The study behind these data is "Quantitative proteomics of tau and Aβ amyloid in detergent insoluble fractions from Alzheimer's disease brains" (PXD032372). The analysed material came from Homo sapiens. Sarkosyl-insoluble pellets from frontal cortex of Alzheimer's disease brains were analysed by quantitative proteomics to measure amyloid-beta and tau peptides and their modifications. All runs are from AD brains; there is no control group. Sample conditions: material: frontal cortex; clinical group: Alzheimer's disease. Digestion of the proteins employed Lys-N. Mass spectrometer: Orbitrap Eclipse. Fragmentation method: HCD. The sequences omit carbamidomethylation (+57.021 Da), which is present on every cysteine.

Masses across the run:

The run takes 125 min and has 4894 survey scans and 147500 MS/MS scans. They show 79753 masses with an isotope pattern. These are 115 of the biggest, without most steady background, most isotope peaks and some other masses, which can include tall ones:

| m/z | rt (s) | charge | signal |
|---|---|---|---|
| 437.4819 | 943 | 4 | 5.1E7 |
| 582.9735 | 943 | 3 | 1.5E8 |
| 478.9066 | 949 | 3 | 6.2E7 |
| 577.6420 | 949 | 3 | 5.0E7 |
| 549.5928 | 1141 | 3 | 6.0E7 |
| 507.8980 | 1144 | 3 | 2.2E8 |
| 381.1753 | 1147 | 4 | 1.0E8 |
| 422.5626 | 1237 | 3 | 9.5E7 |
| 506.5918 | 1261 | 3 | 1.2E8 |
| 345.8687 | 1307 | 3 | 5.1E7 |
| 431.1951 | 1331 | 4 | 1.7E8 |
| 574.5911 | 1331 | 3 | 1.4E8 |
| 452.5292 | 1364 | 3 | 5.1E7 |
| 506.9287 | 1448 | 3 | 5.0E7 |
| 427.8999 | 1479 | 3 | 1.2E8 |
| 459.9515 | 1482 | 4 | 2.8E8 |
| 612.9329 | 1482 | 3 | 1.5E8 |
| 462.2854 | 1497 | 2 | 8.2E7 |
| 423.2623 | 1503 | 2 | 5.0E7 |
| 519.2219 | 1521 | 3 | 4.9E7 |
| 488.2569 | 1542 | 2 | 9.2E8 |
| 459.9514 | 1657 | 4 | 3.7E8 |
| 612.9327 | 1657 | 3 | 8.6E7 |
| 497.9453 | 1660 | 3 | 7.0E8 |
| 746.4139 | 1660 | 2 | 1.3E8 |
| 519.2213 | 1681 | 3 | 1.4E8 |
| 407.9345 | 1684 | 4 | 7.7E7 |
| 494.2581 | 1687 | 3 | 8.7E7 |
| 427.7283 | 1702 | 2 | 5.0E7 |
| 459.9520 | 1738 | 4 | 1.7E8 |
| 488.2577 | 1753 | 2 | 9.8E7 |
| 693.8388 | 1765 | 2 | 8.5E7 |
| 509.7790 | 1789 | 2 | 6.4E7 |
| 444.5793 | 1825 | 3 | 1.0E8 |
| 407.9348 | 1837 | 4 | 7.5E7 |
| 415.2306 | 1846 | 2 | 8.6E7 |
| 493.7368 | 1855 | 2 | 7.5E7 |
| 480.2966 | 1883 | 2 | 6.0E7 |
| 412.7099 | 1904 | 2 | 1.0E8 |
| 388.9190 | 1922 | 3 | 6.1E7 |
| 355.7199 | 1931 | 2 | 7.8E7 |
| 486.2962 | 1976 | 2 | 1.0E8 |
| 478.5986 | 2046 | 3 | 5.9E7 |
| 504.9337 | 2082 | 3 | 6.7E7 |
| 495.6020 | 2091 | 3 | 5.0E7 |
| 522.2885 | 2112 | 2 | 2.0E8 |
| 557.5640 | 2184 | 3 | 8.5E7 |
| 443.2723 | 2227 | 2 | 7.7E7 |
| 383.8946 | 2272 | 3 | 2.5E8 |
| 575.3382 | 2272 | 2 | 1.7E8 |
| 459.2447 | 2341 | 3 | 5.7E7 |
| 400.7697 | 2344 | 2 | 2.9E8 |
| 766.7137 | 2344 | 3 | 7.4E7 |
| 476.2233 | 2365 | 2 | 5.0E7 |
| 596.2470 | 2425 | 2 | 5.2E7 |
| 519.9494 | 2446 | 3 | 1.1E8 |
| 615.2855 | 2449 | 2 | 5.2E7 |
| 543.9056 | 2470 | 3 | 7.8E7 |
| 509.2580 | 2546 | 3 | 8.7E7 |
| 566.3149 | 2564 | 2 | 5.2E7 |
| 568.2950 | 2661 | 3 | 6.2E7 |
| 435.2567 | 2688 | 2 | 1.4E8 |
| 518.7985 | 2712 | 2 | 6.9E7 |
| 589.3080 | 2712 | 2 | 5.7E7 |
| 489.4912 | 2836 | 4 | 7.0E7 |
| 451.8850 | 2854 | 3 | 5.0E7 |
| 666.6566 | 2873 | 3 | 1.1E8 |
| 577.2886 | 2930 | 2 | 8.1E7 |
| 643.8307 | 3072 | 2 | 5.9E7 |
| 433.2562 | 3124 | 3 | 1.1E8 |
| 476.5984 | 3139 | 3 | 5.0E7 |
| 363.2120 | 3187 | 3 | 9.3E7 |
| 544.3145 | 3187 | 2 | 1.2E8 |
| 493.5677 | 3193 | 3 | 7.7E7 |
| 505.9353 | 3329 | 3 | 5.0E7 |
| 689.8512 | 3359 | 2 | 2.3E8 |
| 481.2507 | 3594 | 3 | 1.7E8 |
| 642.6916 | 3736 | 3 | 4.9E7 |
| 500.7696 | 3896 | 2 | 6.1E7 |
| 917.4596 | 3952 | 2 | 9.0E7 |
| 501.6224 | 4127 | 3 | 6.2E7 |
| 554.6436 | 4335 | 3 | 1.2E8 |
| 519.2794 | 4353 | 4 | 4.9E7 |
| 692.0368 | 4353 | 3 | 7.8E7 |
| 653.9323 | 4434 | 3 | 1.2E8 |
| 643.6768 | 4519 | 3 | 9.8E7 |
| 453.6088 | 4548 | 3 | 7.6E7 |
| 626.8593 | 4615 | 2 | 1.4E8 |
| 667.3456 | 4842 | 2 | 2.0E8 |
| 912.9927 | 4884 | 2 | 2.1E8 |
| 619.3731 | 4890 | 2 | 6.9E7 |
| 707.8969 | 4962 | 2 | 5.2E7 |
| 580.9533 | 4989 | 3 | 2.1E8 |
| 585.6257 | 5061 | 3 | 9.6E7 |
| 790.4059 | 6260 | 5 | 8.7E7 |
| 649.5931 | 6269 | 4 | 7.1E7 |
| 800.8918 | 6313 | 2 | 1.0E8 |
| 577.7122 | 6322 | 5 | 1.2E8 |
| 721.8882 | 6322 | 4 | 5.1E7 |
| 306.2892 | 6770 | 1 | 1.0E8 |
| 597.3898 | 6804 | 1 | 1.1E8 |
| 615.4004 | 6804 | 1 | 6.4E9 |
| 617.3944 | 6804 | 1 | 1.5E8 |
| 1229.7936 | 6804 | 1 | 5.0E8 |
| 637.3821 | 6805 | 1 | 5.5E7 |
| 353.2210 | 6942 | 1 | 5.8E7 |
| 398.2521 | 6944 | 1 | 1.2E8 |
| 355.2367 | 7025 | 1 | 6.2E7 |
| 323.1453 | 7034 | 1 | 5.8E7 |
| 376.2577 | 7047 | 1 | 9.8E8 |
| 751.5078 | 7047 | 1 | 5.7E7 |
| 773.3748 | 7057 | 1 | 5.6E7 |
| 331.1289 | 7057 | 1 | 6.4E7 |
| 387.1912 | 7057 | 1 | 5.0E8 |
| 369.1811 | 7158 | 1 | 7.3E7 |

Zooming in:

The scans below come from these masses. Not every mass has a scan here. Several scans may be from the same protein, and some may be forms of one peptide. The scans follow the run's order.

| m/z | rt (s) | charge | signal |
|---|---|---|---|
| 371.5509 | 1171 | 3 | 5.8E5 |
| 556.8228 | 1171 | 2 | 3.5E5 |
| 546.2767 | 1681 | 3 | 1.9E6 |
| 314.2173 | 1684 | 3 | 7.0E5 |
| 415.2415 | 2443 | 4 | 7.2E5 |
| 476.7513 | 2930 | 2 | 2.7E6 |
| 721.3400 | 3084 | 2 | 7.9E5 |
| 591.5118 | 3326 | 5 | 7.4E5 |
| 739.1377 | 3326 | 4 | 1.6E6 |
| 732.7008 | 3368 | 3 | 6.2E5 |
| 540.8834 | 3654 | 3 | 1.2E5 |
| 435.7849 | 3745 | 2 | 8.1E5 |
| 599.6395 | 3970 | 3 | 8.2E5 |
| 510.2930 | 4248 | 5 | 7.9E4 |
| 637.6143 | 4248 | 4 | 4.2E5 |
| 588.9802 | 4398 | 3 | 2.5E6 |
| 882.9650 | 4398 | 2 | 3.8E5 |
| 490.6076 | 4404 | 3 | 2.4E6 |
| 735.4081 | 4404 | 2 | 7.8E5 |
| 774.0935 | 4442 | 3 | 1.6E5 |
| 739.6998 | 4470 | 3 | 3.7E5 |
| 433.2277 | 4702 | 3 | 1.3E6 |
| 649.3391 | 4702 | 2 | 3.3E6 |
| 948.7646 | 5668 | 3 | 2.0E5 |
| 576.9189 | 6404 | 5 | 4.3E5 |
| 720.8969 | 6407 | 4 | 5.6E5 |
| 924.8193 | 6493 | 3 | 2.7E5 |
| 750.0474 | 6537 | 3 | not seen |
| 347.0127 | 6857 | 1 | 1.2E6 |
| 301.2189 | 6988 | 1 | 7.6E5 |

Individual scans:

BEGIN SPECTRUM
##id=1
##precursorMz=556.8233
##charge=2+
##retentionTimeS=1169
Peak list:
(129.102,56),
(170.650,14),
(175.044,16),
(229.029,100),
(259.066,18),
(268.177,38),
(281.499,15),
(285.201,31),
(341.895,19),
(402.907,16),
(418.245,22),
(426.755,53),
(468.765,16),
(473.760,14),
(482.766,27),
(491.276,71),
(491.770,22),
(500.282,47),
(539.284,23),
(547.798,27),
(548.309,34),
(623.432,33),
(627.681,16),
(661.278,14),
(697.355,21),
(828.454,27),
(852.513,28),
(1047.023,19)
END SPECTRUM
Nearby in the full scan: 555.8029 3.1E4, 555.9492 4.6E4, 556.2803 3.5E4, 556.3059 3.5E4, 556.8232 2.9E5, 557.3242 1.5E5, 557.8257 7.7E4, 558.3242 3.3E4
Assignment: KRPLKNDEL
Match probability: 0.98
Runners-up: nothing close
Protein: Hypoxia up-regulated protein 1 (HYOU1, Q9Y4L1)
Assignments: 268.177 is b2-17 | 285.201 is b2 | 418.245 is b7-17(2+) | 426.755 is b7(2+) | 482.766 is b8-17(2+) | 491.276 is b8(2+) | 548.309 is p-17(2+) | 623.432 is b5 | 828.454 is y7 | 852.513 is b7

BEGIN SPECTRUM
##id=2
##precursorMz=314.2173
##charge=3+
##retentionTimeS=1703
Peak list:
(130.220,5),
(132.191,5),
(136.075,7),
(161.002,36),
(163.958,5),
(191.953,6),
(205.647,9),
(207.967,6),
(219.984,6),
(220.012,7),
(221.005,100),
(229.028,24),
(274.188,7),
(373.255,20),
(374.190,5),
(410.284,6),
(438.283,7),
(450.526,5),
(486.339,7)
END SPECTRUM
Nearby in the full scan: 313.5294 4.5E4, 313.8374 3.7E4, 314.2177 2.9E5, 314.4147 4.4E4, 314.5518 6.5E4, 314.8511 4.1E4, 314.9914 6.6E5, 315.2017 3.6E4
Assignment: KRGLLVRV
Match probability: 0.90
Runners-up: nothing close
Protein: Amine oxidase [flavin-containing] B (MAOB, P27338)
Assignments: 274.188 is y2 | 373.255 is y3 | 438.283 is b4-17 | 486.339 is y4

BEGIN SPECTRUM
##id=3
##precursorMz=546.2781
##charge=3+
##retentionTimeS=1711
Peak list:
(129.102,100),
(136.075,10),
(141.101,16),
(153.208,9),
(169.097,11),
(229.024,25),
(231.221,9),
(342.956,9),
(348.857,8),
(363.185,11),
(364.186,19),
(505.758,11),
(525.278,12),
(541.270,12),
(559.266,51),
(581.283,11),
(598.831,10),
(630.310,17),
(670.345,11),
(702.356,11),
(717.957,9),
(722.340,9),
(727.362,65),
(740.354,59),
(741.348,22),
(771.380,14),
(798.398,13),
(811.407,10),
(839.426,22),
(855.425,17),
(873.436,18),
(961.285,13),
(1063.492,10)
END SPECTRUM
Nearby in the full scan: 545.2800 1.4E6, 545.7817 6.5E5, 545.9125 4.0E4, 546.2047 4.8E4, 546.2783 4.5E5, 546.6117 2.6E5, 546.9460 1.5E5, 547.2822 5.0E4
Assignment: KAEAGPEGVAPAPEGEK
Match probability: 0.90
Runners-up: nothing close
Protein: Hypoxia up-regulated protein 1 (HYOU1, Q9Y4L1)
Assignments: 129.102 is y1-18 | 141.101 is internal AP-28 | 169.097 is internal AP | 364.186 is y7(2+) | 541.270 is y5-18 | 559.266 is y5 | 630.310 is y6 | 722.340 is b8-18 | 727.362 is y7 | 740.354 is b8 | 798.398 is y8 | 839.426 is b9

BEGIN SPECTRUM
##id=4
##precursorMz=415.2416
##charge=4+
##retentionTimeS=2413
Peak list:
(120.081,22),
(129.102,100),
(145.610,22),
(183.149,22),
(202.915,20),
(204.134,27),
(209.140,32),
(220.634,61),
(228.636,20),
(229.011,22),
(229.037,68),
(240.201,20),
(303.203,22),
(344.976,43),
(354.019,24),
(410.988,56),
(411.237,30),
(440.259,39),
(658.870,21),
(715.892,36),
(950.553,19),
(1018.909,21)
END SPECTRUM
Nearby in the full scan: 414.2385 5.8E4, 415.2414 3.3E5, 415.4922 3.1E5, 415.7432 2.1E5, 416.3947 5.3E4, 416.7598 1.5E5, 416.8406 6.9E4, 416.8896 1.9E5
Assignment: KVNEVERLIHHVKG
Match probability: 0.90
Runners-up: nothing close
Protein: Amine oxidase [flavin-containing] B (MAOB, P27338)
Assignments: 204.134 is y2 | 220.634 is y4(2+) | 303.203 is y3 | 410.988 is p-17(4+) | 411.237 is p-17(4+)+i | 440.259 is y4 | 658.870 is y11(2+) | 715.892 is y12(2+) | 950.553 is b8-18

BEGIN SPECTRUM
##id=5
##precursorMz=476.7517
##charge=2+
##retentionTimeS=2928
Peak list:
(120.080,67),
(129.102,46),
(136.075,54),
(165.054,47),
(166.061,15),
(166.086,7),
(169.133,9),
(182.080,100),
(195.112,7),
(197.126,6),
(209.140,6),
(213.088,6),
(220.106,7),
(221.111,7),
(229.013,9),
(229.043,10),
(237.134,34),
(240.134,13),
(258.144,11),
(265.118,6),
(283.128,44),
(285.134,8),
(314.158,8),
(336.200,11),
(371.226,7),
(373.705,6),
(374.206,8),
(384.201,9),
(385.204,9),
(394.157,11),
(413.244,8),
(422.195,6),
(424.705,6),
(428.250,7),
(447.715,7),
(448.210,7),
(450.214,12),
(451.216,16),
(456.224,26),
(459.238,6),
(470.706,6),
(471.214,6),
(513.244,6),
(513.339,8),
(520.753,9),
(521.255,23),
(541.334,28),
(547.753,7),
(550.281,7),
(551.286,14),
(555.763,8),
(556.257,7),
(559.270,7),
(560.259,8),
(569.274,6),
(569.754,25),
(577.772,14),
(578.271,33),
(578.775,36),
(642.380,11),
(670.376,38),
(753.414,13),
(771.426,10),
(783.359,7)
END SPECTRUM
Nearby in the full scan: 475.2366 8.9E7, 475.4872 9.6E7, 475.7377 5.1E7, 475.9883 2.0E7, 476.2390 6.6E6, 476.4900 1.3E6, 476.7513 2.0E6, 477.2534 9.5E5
Assignment: KELGLETY
Match probability: 0.75
Runners-up: KELGIETY (0.25)
Leucine and isoleucine cannot be told apart here.
Protein: Amine oxidase [flavin-containing] B (MAOB, P27338) (or a close relative)
Assignments for the leading candidate: 136.075 is imm(Y) | 182.080 is y1 | 240.134 is b2-18 | 258.144 is b2 | 265.118 is y2-18 | 283.128 is y2 | 371.226 is b3 | 394.157 is y3-18 | 428.250 is b4 | 513.339 is a5 | 541.334 is b5 | 642.380 is a6 | 670.376 is b6 | 753.414 is b7-18 | 771.426 is b7

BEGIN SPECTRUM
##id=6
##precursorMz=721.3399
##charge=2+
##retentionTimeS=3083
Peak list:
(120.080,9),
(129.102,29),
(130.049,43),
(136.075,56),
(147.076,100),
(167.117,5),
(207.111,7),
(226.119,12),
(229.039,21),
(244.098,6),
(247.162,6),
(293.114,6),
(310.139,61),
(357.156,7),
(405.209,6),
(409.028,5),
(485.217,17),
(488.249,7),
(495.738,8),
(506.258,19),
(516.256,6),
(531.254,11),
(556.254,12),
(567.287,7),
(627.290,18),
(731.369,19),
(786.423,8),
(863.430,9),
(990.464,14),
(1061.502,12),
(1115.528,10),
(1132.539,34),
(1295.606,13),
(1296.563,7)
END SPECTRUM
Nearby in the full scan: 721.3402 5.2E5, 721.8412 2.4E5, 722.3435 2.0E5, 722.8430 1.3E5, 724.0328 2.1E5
Assignment: KEFTPQMQAAYQ
Match probability: 0.99
Runners-up: nothing close
Protein: Hemoglobin subunit delta (HBD, P02042) (or a close relative)
Assignments: 120.080 is imm(F) | 130.049 is y1-17 | 136.075 is imm(Y) | 147.076 is y1 | 226.119 is internal PQ | 293.114 is y2-17 | 310.139 is y2 | 357.156 is internal PQM | 405.209 is b3 | 485.217 is internal PQMQ | 488.249 is b4-18 | 495.738 is b8(2+) | 506.258 is b4 | 531.254 is b9(2+) | 556.254 is internal PQMQA | 627.290 is internal PQMQAA | 731.369 is b6 | 990.464 is b8 | 1061.502 is b9 | 1132.539 is b10 | 1295.606 is b11

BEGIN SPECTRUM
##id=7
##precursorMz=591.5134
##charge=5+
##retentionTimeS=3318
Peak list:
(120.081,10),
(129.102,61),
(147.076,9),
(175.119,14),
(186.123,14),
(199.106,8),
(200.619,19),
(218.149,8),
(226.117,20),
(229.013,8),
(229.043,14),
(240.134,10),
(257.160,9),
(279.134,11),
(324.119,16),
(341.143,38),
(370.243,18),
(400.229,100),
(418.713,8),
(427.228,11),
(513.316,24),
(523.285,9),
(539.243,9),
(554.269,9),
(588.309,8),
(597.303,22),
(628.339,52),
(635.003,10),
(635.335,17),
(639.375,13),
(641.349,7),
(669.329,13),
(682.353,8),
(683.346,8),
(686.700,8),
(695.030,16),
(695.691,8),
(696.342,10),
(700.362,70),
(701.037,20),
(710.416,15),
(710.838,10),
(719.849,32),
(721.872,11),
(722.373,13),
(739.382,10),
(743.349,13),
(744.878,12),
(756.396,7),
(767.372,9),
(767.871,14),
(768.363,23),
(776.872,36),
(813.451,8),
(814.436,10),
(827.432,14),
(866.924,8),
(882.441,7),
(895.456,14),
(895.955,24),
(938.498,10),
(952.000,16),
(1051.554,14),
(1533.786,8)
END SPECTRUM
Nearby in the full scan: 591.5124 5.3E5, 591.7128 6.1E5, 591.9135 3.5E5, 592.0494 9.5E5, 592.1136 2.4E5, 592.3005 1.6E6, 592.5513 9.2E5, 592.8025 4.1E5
Assignment: KQLPTAAPDKTEVTGDHIPTPQDLPQR
Match probability: 0.90
Runners-up: nothing close
Protein: cAMP-regulated phosphoprotein 19 (ARPP19, P56211)
Assignments: 120.081 is b2-18(2+) | 175.119 is y1 | 199.106 is internal PT | 200.619 is y3(2+) | 226.117 is internal PQ | 240.134 is b2-17 | 257.160 is b2 | 341.143 is internal PQD | 370.243 is b3 | 400.229 is y3 | 418.713 is y7-17(2+) | 427.228 is y7(2+) | 513.316 is y4 | 539.243 is internal PTPQD | 597.303 is b17(3+) | 628.339 is y5 | 635.003 is b18(3+) | 635.335 is b18(3+)+i | 639.375 is b6 | 700.362 is y12-17(2+) | 701.037 is b20(3+) | 710.416 is b7 | 739.382 is y6-17 | 756.396 is y6 | 895.456 is b17(2+) | 895.955 is b17(2+)+i | 952.000 is b18(2+) | 1051.554 is y9

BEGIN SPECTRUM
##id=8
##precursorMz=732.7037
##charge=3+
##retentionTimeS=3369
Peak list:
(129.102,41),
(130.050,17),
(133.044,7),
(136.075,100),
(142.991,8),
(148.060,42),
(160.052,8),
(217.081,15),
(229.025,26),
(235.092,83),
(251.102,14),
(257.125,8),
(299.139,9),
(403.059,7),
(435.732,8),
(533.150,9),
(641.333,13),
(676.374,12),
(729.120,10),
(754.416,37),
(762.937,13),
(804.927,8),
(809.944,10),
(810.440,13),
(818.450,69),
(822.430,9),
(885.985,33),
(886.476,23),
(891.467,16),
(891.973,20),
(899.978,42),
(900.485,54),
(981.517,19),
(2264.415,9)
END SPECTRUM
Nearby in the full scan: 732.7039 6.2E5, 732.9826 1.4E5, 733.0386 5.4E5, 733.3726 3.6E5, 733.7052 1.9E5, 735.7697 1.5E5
Assignment: KQQQQLLNLRQEQYYSE
Match probability: 0.90
Runners-up: nothing close
Protein: 1-phosphatidylinositol 4,5-bisphosphate phosphodiesterase beta-1 (PLCB1, Q9NQ66)
Assignments: 130.050 is y1-18 | 136.075 is imm(Y) | 148.060 is y1 | 217.081 is y2-18 | 235.092 is y2 | 251.102 is internal YS | 257.125 is internal QQ | 641.333 is b5 | 754.416 is b6 | 809.944 is b13-17(2+) | 810.440 is b13-17(2+)+i | 818.450 is b13(2+) | 891.467 is b14-17(2+) | 891.973 is b14-17(2+)+i | 899.978 is b14(2+) | 900.485 is b14(2+)+i | 981.517 is b15(2+)

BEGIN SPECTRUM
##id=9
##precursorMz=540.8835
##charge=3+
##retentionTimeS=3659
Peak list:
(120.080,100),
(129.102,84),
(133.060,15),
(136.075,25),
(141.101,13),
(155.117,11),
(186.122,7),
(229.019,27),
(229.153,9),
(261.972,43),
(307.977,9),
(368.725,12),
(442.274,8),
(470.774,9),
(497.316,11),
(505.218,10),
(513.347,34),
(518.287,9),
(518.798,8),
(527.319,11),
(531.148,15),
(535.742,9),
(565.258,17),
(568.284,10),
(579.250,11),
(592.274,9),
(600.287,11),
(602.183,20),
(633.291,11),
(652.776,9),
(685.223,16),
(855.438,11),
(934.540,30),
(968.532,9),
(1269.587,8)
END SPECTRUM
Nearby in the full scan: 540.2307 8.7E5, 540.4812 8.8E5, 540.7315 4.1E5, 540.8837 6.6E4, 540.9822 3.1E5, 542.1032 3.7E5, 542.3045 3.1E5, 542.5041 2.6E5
Assignment: unidentified

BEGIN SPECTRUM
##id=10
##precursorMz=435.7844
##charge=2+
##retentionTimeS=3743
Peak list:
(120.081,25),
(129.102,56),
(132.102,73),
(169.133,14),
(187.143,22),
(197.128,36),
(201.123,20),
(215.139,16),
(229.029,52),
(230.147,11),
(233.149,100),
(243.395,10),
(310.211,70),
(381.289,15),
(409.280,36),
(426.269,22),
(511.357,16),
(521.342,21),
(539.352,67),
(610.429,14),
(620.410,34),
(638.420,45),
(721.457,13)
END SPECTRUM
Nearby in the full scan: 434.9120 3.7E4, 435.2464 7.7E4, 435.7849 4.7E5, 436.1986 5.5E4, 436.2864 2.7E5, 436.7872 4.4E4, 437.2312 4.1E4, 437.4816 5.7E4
Assignment: KTPVIVTL
Match probability: 0.99
Runners-up: nothing close
Protein: Hypoxia up-regulated protein 1 (HYOU1, Q9Y4L1)
Assignments: 132.102 is y1 | 169.133 is internal PV-28 | 197.128 is internal PV | 201.123 is internal VT | 215.139 is y2-18 | 230.147 is b2 | 233.149 is y2 | 310.211 is internal PVI | 409.280 is internal PVIV | 426.269 is b4 | 511.357 is a5 | 521.342 is b5-18 | 539.352 is b5 | 610.429 is a6 | 620.410 is b6-18 | 638.420 is b6 | 721.457 is b7-18

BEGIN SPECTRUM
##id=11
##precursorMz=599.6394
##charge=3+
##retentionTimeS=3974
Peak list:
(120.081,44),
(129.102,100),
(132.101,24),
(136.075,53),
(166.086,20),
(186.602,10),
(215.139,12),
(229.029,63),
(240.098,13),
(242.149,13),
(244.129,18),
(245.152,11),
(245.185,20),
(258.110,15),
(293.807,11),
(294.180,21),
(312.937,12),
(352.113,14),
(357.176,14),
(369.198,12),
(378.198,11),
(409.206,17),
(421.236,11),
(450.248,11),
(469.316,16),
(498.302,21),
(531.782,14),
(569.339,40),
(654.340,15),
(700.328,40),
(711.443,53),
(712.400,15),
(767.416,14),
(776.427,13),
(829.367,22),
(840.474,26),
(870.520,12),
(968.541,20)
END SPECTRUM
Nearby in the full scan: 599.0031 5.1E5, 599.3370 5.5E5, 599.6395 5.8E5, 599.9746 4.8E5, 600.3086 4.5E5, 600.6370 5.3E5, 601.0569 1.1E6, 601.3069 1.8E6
Assignment: KLQVELEQEYQDKF
Match probability: 0.99
Runners-up: nothing close
Protein: 1-phosphatidylinositol 4,5-bisphosphate phosphodiesterase beta-1 (PLCB1, Q9NQ66)
Assignments: 120.081 is imm(F) | 136.075 is imm(Y) | 166.086 is y1 | 294.180 is y2 | 357.176 is internal QVE | 409.206 is y3 | 469.316 is b4 | 700.328 is y5 | 711.443 is b6 | 829.367 is y6 | 840.474 is b7 | 968.541 is b8

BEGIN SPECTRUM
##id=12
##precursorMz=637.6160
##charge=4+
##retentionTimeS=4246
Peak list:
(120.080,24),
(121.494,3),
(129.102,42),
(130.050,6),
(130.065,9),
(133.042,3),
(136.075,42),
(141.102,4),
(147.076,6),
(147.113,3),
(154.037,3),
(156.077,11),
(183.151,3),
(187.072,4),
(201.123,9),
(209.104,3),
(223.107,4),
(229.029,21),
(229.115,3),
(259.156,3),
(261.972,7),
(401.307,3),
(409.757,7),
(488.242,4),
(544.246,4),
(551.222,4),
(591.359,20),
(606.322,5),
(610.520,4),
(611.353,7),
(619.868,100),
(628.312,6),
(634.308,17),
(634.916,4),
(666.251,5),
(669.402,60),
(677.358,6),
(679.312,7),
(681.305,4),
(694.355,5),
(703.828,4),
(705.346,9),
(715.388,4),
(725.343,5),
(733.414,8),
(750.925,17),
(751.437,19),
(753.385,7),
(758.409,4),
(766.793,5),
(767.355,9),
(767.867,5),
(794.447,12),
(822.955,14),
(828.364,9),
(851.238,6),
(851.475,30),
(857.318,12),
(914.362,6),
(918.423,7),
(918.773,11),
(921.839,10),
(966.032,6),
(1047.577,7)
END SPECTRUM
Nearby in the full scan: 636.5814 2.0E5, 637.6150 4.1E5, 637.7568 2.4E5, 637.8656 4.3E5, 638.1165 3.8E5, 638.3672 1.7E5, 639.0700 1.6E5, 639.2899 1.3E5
Assignment: KVKYVDLGGSYVGPTQNRILRLA
Match probability: 0.90
Runners-up: nothing close
Protein: Amine oxidase [flavin-containing] B (MAOB, P27338)
Assignments: 136.075 is imm(Y) | 201.123 is internal DL-28 | 229.115 is internal DL | 591.359 is y10(2+) | 611.353 is y11-17(2+) | 619.868 is y11(2+) | 669.402 is y12(2+) | 733.414 is b6 | 750.925 is y13(2+) | 794.447 is y14(2+) | 822.955 is y15(2+) | 851.475 is y16(2+) | 1047.577 is b10

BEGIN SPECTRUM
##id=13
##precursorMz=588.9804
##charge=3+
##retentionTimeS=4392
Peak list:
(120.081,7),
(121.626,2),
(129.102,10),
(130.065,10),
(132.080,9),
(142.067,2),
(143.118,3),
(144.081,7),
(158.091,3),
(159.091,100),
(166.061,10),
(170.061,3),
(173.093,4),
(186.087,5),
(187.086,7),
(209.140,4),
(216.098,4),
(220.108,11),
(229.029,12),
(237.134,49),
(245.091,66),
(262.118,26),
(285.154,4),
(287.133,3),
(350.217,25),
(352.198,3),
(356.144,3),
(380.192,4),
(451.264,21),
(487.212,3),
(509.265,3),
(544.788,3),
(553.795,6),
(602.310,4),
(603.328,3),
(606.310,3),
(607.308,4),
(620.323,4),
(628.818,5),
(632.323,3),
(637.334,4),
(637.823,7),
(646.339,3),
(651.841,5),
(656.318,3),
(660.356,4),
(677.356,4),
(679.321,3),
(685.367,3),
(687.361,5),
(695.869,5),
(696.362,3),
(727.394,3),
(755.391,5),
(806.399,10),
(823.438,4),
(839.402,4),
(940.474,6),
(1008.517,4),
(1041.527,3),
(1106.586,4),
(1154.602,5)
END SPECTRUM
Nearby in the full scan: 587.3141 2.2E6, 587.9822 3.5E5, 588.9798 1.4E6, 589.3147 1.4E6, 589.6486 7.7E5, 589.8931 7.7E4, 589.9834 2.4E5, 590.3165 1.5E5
Assignment: VHLTPEEKTAVNALWG
Match probability: 0.99
Runners-up: nothing close
Protein: Hemoglobin subunit delta (HBD, P02042) (or a close relative)
Assignments: 158.091 is internal NA-28 | 159.091 is imm(W) | 173.093 is internal TA | 186.087 is internal NA | 209.140 is a2 | 237.134 is b2 | 262.118 is y2 | 285.154 is internal AVN | 350.217 is b3 | 352.198 is internal HLT | 356.144 is internal PEE | 451.264 is b4 | 509.265 is b9-18(2+) | 544.788 is y10(2+) | 553.795 is b10(2+) | 603.328 is b11(2+) | 651.841 is b12-17(2+) | 656.318 is internal PEEKTA | 660.356 is b12(2+) | 677.356 is b6 | 687.361 is b13-17(2+) | 695.869 is b13(2+) | 806.399 is b7 | 1106.586 is b10

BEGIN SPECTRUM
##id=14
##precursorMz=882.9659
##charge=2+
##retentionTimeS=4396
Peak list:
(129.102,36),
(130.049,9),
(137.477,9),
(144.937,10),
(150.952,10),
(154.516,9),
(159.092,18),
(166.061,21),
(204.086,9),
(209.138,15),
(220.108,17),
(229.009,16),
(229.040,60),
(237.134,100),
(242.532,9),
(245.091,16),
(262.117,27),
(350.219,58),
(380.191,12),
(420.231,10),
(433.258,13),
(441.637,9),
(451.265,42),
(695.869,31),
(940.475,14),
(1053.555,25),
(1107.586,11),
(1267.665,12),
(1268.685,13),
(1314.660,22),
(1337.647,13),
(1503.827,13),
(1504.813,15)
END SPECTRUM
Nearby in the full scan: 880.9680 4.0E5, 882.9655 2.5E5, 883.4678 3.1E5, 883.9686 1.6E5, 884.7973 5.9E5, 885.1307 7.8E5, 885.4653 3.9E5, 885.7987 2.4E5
Same neutral mass as scan 13, at another charge and at about the same time. Shared peaks include that scan's b2, b3, b4, b13(2+) and y2.
Assignment: VHLTPEEKTAVNALWG
Match probability: 0.90
Runners-up: nothing close
Protein: Hemoglobin subunit delta (HBD, P02042) (or a close relative)
Assignments: 159.092 is imm(W) | 209.138 is a2 | 237.134 is b2 | 262.117 is y2 | 350.219 is b3 | 433.258 is b4-18 | 451.265 is b4 | 695.869 is b13(2+) | 1314.660 is y12 | 1503.827 is b14

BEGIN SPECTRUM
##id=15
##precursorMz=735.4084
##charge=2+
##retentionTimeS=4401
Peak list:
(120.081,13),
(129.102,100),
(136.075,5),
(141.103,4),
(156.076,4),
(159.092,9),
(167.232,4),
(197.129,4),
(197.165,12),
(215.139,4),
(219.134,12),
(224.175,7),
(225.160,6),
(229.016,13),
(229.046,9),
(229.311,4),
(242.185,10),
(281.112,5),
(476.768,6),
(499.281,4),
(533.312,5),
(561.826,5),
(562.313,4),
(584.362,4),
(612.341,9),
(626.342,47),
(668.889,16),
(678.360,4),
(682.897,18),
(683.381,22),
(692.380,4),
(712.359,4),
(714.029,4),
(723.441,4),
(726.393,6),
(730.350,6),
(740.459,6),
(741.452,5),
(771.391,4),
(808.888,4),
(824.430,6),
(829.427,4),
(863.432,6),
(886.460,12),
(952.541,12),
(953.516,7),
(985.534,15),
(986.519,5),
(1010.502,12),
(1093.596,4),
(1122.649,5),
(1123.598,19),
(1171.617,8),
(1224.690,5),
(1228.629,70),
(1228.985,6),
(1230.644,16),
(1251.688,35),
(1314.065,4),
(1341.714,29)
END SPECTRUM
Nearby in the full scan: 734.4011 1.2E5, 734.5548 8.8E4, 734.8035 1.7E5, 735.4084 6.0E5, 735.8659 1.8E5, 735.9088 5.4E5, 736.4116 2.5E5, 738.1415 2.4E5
Assignment: KLGWVRPDLGELS
Match probability: 0.99
Runners-up: nothing close
Protein: NADH dehydrogenase [ubiquinone] 1 alpha subcomplex subunit 8 (NDUFA8, P51970)
Assignments: 159.092 is imm(W) | 219.134 is y2 | 224.175 is b2-18 | 225.160 is b2-17 | 242.185 is b2 | 476.768 is b8(2+) | 499.281 is internal GWVR | 533.312 is b9(2+) | 561.826 is b10(2+) | 584.362 is b5 | 626.342 is b11(2+) | 682.897 is b12(2+) | 712.359 is y7-18 | 723.441 is b6-17 | 726.393 is p-18(2+) | 730.350 is y7 | 740.459 is b6 | 886.460 is y8 | 952.541 is b8 | 985.534 is y9 | 1122.649 is b10 | 1171.617 is y10 | 1228.629 is y11 | 1251.688 is b11 | 1341.714 is y12

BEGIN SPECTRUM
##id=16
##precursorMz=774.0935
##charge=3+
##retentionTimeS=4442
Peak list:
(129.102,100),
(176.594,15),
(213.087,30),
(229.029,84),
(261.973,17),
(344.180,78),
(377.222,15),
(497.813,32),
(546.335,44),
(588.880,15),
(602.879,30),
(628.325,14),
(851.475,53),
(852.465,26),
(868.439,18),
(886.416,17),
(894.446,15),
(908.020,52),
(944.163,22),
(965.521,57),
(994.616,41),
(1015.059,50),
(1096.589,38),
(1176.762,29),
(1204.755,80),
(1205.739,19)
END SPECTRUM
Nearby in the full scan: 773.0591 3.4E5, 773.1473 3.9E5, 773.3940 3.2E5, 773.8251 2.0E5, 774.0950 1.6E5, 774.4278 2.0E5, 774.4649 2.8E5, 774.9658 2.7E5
Assignment: KYVDLGGSYVGPTQNRILRLA
Match probability: 0.90
Runners-up: nothing close
Protein: Amine oxidase [flavin-containing] B (MAOB, P27338)
Assignments: 851.475 is y16(2+) | 868.439 is b16(2+) | 908.020 is y17(2+) | 965.521 is y18(2+) | 1015.059 is y19(2+) | 1096.589 is y20(2+)

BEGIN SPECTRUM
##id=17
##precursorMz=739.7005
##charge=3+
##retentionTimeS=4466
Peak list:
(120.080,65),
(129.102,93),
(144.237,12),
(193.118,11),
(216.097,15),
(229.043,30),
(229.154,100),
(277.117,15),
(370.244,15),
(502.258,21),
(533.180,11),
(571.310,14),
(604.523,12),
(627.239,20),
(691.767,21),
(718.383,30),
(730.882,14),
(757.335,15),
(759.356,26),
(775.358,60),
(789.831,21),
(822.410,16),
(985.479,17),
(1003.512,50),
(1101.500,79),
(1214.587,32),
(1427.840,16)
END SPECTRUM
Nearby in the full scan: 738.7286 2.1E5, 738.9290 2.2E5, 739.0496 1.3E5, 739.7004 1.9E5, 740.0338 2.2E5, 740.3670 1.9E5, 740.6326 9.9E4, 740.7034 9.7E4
Assignment: KTPSSEELGGDIPGKEFDTPL
Match probability: 0.60
Runners-up: nothing close
Protein: 1-phosphatidylinositol 4,5-bisphosphate phosphodiesterase beta-1 (PLCB1, Q9NQ66), if the peptide is right
Assignments: 120.080 is imm(F) | 229.154 is y2 | 277.117 is internal EF | 502.258 is y9(2+) | 759.356 is b7 | 985.479 is y19-18(2+) | 1003.512 is y9 | 1101.500 is b11 | 1214.587 is b12

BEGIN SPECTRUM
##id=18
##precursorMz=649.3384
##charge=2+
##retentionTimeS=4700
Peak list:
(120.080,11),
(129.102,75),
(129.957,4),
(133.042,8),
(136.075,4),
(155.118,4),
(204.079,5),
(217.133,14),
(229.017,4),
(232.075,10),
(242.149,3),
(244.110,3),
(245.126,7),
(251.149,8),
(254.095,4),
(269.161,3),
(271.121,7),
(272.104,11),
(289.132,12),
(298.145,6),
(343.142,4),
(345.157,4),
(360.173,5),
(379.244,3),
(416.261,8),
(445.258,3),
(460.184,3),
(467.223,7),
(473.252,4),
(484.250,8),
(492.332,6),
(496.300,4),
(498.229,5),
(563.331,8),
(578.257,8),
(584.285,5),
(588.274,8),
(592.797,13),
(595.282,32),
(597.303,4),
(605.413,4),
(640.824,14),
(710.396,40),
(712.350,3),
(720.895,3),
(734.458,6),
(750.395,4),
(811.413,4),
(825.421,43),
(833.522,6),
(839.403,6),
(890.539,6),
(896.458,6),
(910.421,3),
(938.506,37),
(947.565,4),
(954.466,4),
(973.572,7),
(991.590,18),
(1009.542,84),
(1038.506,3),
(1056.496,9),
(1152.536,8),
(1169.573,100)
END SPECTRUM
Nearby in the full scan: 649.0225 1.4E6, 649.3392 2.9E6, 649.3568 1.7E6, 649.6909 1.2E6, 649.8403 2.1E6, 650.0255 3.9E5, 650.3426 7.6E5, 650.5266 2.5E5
Assignment: KCALDFFRQI
Match probability: 0.99
Runners-up: nothing close
Protein: NADH dehydrogenase [ubiquinone] 1 alpha subcomplex subunit 8 (NDUFA8, P51970)
Assignments: 120.080 is imm(F) | 133.042 is imm(C(cam)) | 204.079 is internal CA-28 | 232.075 is internal CA | 242.149 is y2-18 | 271.121 is b2-18 | 272.104 is b2-17 | 289.132 is b2 | 343.142 is b3-17 | 345.157 is internal CAL | 360.173 is b3 | 416.261 is y3 | 445.258 is a4 | 460.184 is internal CALD | 473.252 is b4 | 563.331 is y4 | 588.274 is b5 | 640.824 is p-17(2+) | 710.396 is y5 | 825.421 is y6 | 938.506 is y7 | 1009.542 is y8 | 1038.506 is b8 | 1152.536 is y9-17 | 1169.573 is y9
Probably mixed in: KLHIIEVGTPPTGNQPFP, 3+, precursor 649.02. Ions: 379.244 is b3 | 605.413 is b5 | 734.458 is b6 | 833.522 is b7 | 890.539 is b8 | 954.466 is y9 | 991.590 is b9

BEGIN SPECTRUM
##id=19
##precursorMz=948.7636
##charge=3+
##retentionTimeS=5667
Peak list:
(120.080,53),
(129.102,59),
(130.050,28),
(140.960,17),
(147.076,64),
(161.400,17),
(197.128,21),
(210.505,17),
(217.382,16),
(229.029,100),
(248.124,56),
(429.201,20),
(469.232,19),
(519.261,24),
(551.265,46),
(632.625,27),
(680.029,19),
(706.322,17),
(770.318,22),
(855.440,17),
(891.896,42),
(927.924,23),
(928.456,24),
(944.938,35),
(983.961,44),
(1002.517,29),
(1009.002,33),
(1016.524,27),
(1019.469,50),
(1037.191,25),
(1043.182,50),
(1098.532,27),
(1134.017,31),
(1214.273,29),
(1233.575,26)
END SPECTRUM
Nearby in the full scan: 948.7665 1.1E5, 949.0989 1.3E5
Assignment: KSEPSSPDHGSSTIEQDLAALDAEMTQ
Match probability: 0.60
Runners-up: nothing close
Protein: 1-phosphatidylinositol 4,5-bisphosphate phosphodiesterase beta-1 (PLCB1, Q9NQ66), if the peptide is right
Assignments: 130.050 is y1-17 | 147.076 is y1 | 248.124 is y2 | 429.201 is internal LDAE | 891.896 is b17(2+) | 983.961 is b19(2+) | 1019.469 is b20(2+) | 1233.575 is b24(2+)

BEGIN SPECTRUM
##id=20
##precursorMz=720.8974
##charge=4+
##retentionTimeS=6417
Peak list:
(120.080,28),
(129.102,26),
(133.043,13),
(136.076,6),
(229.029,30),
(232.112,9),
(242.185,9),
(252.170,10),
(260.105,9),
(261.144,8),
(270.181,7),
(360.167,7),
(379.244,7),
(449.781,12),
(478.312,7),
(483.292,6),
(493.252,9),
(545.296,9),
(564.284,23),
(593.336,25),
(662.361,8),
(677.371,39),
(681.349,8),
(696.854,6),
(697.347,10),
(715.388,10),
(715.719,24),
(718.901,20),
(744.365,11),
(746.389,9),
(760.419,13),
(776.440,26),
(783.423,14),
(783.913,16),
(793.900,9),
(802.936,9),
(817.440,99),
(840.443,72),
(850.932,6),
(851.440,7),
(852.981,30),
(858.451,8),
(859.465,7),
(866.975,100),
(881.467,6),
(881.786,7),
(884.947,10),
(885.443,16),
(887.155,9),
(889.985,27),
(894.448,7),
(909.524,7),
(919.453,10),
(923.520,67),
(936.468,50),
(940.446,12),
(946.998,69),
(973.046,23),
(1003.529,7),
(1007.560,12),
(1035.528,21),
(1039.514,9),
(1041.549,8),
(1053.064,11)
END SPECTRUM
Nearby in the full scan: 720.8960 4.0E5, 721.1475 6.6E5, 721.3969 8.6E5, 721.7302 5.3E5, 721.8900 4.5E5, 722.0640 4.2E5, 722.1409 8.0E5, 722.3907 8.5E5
Assignment: KLHVDPENFRLLGNVLVCVLARNFG
Match probability: 0.99
Runners-up: nothing close
Protein: Hemoglobin subunit delta (HBD, P02042) (or a close relative)
Assignments: 120.080 is imm(F) | 133.043 is imm(C(cam)) | 232.112 is internal VC-28 | 242.185 is b2 | 260.105 is internal VC | 379.244 is b3 | 478.312 is b4 | 493.252 is y4 | 545.296 is b14(3+) | 564.284 is y5 | 593.336 is b5 | 677.371 is y6 | 760.419 is b13(2+) | 776.440 is y7 | 817.440 is b14(2+) | 866.975 is b15(2+) | 923.520 is b16(2+) | 936.468 is y8 | 973.046 is b17(2+) | 1035.528 is y9 | 1053.064 is b18(2+)

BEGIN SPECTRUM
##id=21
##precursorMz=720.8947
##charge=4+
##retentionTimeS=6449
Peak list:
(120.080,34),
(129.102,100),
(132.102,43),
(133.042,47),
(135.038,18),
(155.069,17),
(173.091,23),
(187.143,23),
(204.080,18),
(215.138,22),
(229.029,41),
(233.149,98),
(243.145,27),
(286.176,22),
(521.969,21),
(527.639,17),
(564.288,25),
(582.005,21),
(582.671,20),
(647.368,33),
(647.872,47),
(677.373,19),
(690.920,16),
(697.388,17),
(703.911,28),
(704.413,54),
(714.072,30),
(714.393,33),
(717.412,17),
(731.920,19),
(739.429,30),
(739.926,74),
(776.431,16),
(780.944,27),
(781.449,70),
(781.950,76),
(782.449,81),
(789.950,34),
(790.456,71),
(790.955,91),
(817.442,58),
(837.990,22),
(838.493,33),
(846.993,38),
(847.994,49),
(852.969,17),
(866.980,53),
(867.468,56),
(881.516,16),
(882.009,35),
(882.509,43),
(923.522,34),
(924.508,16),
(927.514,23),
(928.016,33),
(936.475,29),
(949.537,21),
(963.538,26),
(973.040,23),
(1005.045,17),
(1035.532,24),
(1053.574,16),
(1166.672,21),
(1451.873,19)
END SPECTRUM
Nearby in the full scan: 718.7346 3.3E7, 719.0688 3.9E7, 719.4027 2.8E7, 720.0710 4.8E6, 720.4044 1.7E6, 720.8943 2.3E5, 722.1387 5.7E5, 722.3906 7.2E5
Same precursor as scan 20. Shared peaks include that scan's b15(2+), b16(2+), b17(2+), y5, y6, y7, y8 and y9.
Assignment: KLHVDPENFRLLGNVLVCVLARNFG
Match probability: 0.90
Runners-up: nothing close
Protein: Hemoglobin subunit delta (HBD, P02042) (or a close relative)
Assignments: 120.080 is imm(F) | 133.042 is imm(C(cam)) | 564.288 is y5 | 677.373 is y6 | 731.920 is b12(2+) | 776.431 is y7 | 817.442 is b14(2+) | 866.980 is b15(2+) | 923.522 is b16(2+) | 936.475 is y8 | 973.040 is b17(2+) | 1035.532 is y9

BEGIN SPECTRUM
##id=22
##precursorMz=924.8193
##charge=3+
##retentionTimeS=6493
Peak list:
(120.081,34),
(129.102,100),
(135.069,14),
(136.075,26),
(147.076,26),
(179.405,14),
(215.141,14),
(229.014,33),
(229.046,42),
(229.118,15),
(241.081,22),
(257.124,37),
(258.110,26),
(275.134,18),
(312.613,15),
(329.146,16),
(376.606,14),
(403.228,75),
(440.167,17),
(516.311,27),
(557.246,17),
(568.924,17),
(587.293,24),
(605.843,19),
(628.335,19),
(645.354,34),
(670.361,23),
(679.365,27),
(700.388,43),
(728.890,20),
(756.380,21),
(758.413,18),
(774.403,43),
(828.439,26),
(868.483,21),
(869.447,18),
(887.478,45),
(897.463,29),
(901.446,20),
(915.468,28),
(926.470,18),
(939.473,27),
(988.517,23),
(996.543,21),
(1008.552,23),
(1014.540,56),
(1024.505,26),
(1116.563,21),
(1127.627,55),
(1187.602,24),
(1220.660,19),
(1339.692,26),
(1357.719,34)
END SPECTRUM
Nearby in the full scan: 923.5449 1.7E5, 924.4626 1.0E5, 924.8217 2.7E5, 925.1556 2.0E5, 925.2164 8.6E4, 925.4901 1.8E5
Assignment: KTEDLIQSVLTEVEAQTIEELKQQ
Match probability: 0.99
Runners-up: nothing close
Protein: 1-phosphatidylinositol 4,5-bisphosphate phosphodiesterase beta-1 (PLCB1, Q9NQ66)
Assignments: 147.076 is y1 | 229.118 is internal DL | 257.124 is y2-18 | 258.110 is y2-17 | 275.134 is y2 | 329.146 is internal EAQ | 403.228 is y3 | 516.311 is y4 | 587.293 is b5 | 605.843 is b11-18(2+) | 628.335 is y5-17 | 645.354 is y5 | 670.361 is b12-18(2+) | 679.365 is b12(2+) | 700.388 is b6 | 728.890 is b13(2+) | 756.380 is y6-18 | 774.403 is y6 | 828.439 is b7 | 887.478 is y7 | 897.463 is b8-18 | 915.468 is b8 | 988.517 is y8 | 996.543 is b9-18 | 1014.540 is b9 | 1127.627 is b10 | 1339.692 is b12-18 | 1357.719 is b12

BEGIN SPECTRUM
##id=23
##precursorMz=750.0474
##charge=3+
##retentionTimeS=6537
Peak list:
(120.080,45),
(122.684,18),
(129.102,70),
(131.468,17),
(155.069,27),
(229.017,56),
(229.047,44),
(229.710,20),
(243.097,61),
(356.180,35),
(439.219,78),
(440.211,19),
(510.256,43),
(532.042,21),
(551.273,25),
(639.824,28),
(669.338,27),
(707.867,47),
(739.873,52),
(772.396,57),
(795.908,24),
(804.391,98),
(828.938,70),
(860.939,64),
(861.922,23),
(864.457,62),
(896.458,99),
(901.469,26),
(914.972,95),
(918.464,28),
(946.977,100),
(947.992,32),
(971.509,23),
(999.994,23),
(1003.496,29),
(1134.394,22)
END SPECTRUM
Assignment: [Acetyl]-AELTALESLIEM[Oxidation]GFPRGRAE
Match probability: 0.90
Runners-up: nothing close
Protein: UBX domain-containing protein 1 (UBXN1, Q04323)
Assignments: 120.080 is imm(F) | 243.097 is b2 | 356.180 is b3 | 439.219 is b4-18 | 510.256 is b5-18 | 639.824 is y11(2+) | 739.873 is y13(2+) | 772.396 is y14-64(2+) | 804.391 is y14(2+) | 828.938 is y15-64(2+) | 860.939 is y15(2+) | 864.457 is y16-64(2+) | 896.458 is y16(2+) | 946.977 is y17(2+)

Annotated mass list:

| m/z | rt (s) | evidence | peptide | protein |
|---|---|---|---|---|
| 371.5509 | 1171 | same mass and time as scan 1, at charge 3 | KRPLKNDEL | HYOU1 |
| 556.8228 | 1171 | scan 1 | KRPLKNDEL | HYOU1 |
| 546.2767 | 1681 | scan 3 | KAEAGPEGVAPAPEGEK | HYOU1 |
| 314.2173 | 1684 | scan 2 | KRGLLVRV | MAOB |
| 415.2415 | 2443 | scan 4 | KVNEVERLIHHVKG | MAOB |
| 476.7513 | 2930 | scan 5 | KELGLETY (I or L uncertain) | MAOB (or a close relative) |
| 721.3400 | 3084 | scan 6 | KEFTPQMQAAYQ | HBD (or a close relative) |
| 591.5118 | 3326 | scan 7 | KQLPTAAPDKTEVTGDHIPTPQDLPQR | ARPP19 |
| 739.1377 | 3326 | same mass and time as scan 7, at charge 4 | KQLPTAAPDKTEVTGDHIPTPQDLPQR | ARPP19 |
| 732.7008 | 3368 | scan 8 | KQQQQLLNLRQEQYYSE | PLCB1 |
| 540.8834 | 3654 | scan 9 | not assigned | - |
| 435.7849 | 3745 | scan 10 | KTPVIVTL | HYOU1 |
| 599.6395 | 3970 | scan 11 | KLQVELEQEYQDKF | PLCB1 |
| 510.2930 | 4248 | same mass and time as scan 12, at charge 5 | KVKYVDLGGSYVGPTQNRILRLA | MAOB |
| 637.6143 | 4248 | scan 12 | KVKYVDLGGSYVGPTQNRILRLA | MAOB |
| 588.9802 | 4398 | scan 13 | VHLTPEEKTAVNALWG | HBD (or a close relative) |
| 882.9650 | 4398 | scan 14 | VHLTPEEKTAVNALWG | HBD (or a close relative) |
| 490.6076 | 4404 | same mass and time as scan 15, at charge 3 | KLGWVRPDLGELS | NDUFA8 |
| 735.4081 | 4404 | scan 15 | KLGWVRPDLGELS | NDUFA8 |
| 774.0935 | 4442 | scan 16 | KYVDLGGSYVGPTQNRILRLA | MAOB |
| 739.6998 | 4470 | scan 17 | KTPSSEELGGDIPGKEFDTPL (uncertain) | PLCB1, if the peptide is right |
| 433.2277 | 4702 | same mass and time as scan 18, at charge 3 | KCALDFFRQI | NDUFA8 |
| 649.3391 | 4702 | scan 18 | KCALDFFRQI | NDUFA8 |
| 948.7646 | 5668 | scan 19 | KSEPSSPDHGSSTIEQDLAALDAEMTQ (uncertain) | PLCB1, if the peptide is right |
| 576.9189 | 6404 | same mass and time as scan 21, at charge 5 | KLHVDPENFRLLGNVLVCVLARNFG | HBD (or a close relative) |
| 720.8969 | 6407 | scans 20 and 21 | KLHVDPENFRLLGNVLVCVLARNFG | HBD (or a close relative) |
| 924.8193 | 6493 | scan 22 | KTEDLIQSVLTEVEAQTIEELKQQ | PLCB1 |
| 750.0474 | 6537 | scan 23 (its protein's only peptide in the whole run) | [Acetyl]-AELTALESLIEM[Oxidation]GFPRGRAE | UBXN1 (rests on one peptide) |
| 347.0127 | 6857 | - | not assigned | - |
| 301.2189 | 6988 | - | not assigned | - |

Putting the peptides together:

- Scans 1, 3 and 10: 3 peptides of Hypoxia up-regulated protein 1 (HYOU1, Q9Y4L1). These scans cover residues 67-74, 669-685 and 991-999 of its 999 residues.
- Scans 2, 4, 5, 12 and 16: 5 peptides of Amine oxidase [flavin-containing] B (MAOB, P27338). These scans cover residues 50-94 and 513-520 of its 520 residues. 1 of the peptides could also come from a close relative.
- Scans 6, 13, 14, 20 and 21: 3 peptides of Hemoglobin subunit delta (HBD, P02042). These scans cover residues 2-17 and 96-132 of its 147 residues.
- Scans 8, 11 and 22: 3 peptides of 1-phosphatidylinositol 4,5-bisphosphate phosphodiesterase beta-1 (PLCB1, Q9NQ66). These scans cover residues 893-916, 1011-1027 and 1141-1154 of its 1216 residues. Scans 17 and 19 may belong here too.
- Scans 15 and 18: 2 peptides of NADH dehydrogenase [ubiquinone] 1 alpha subcomplex subunit 8 (NDUFA8, P51970). These scans cover residues 65-74 and 114-126 of its 172 residues.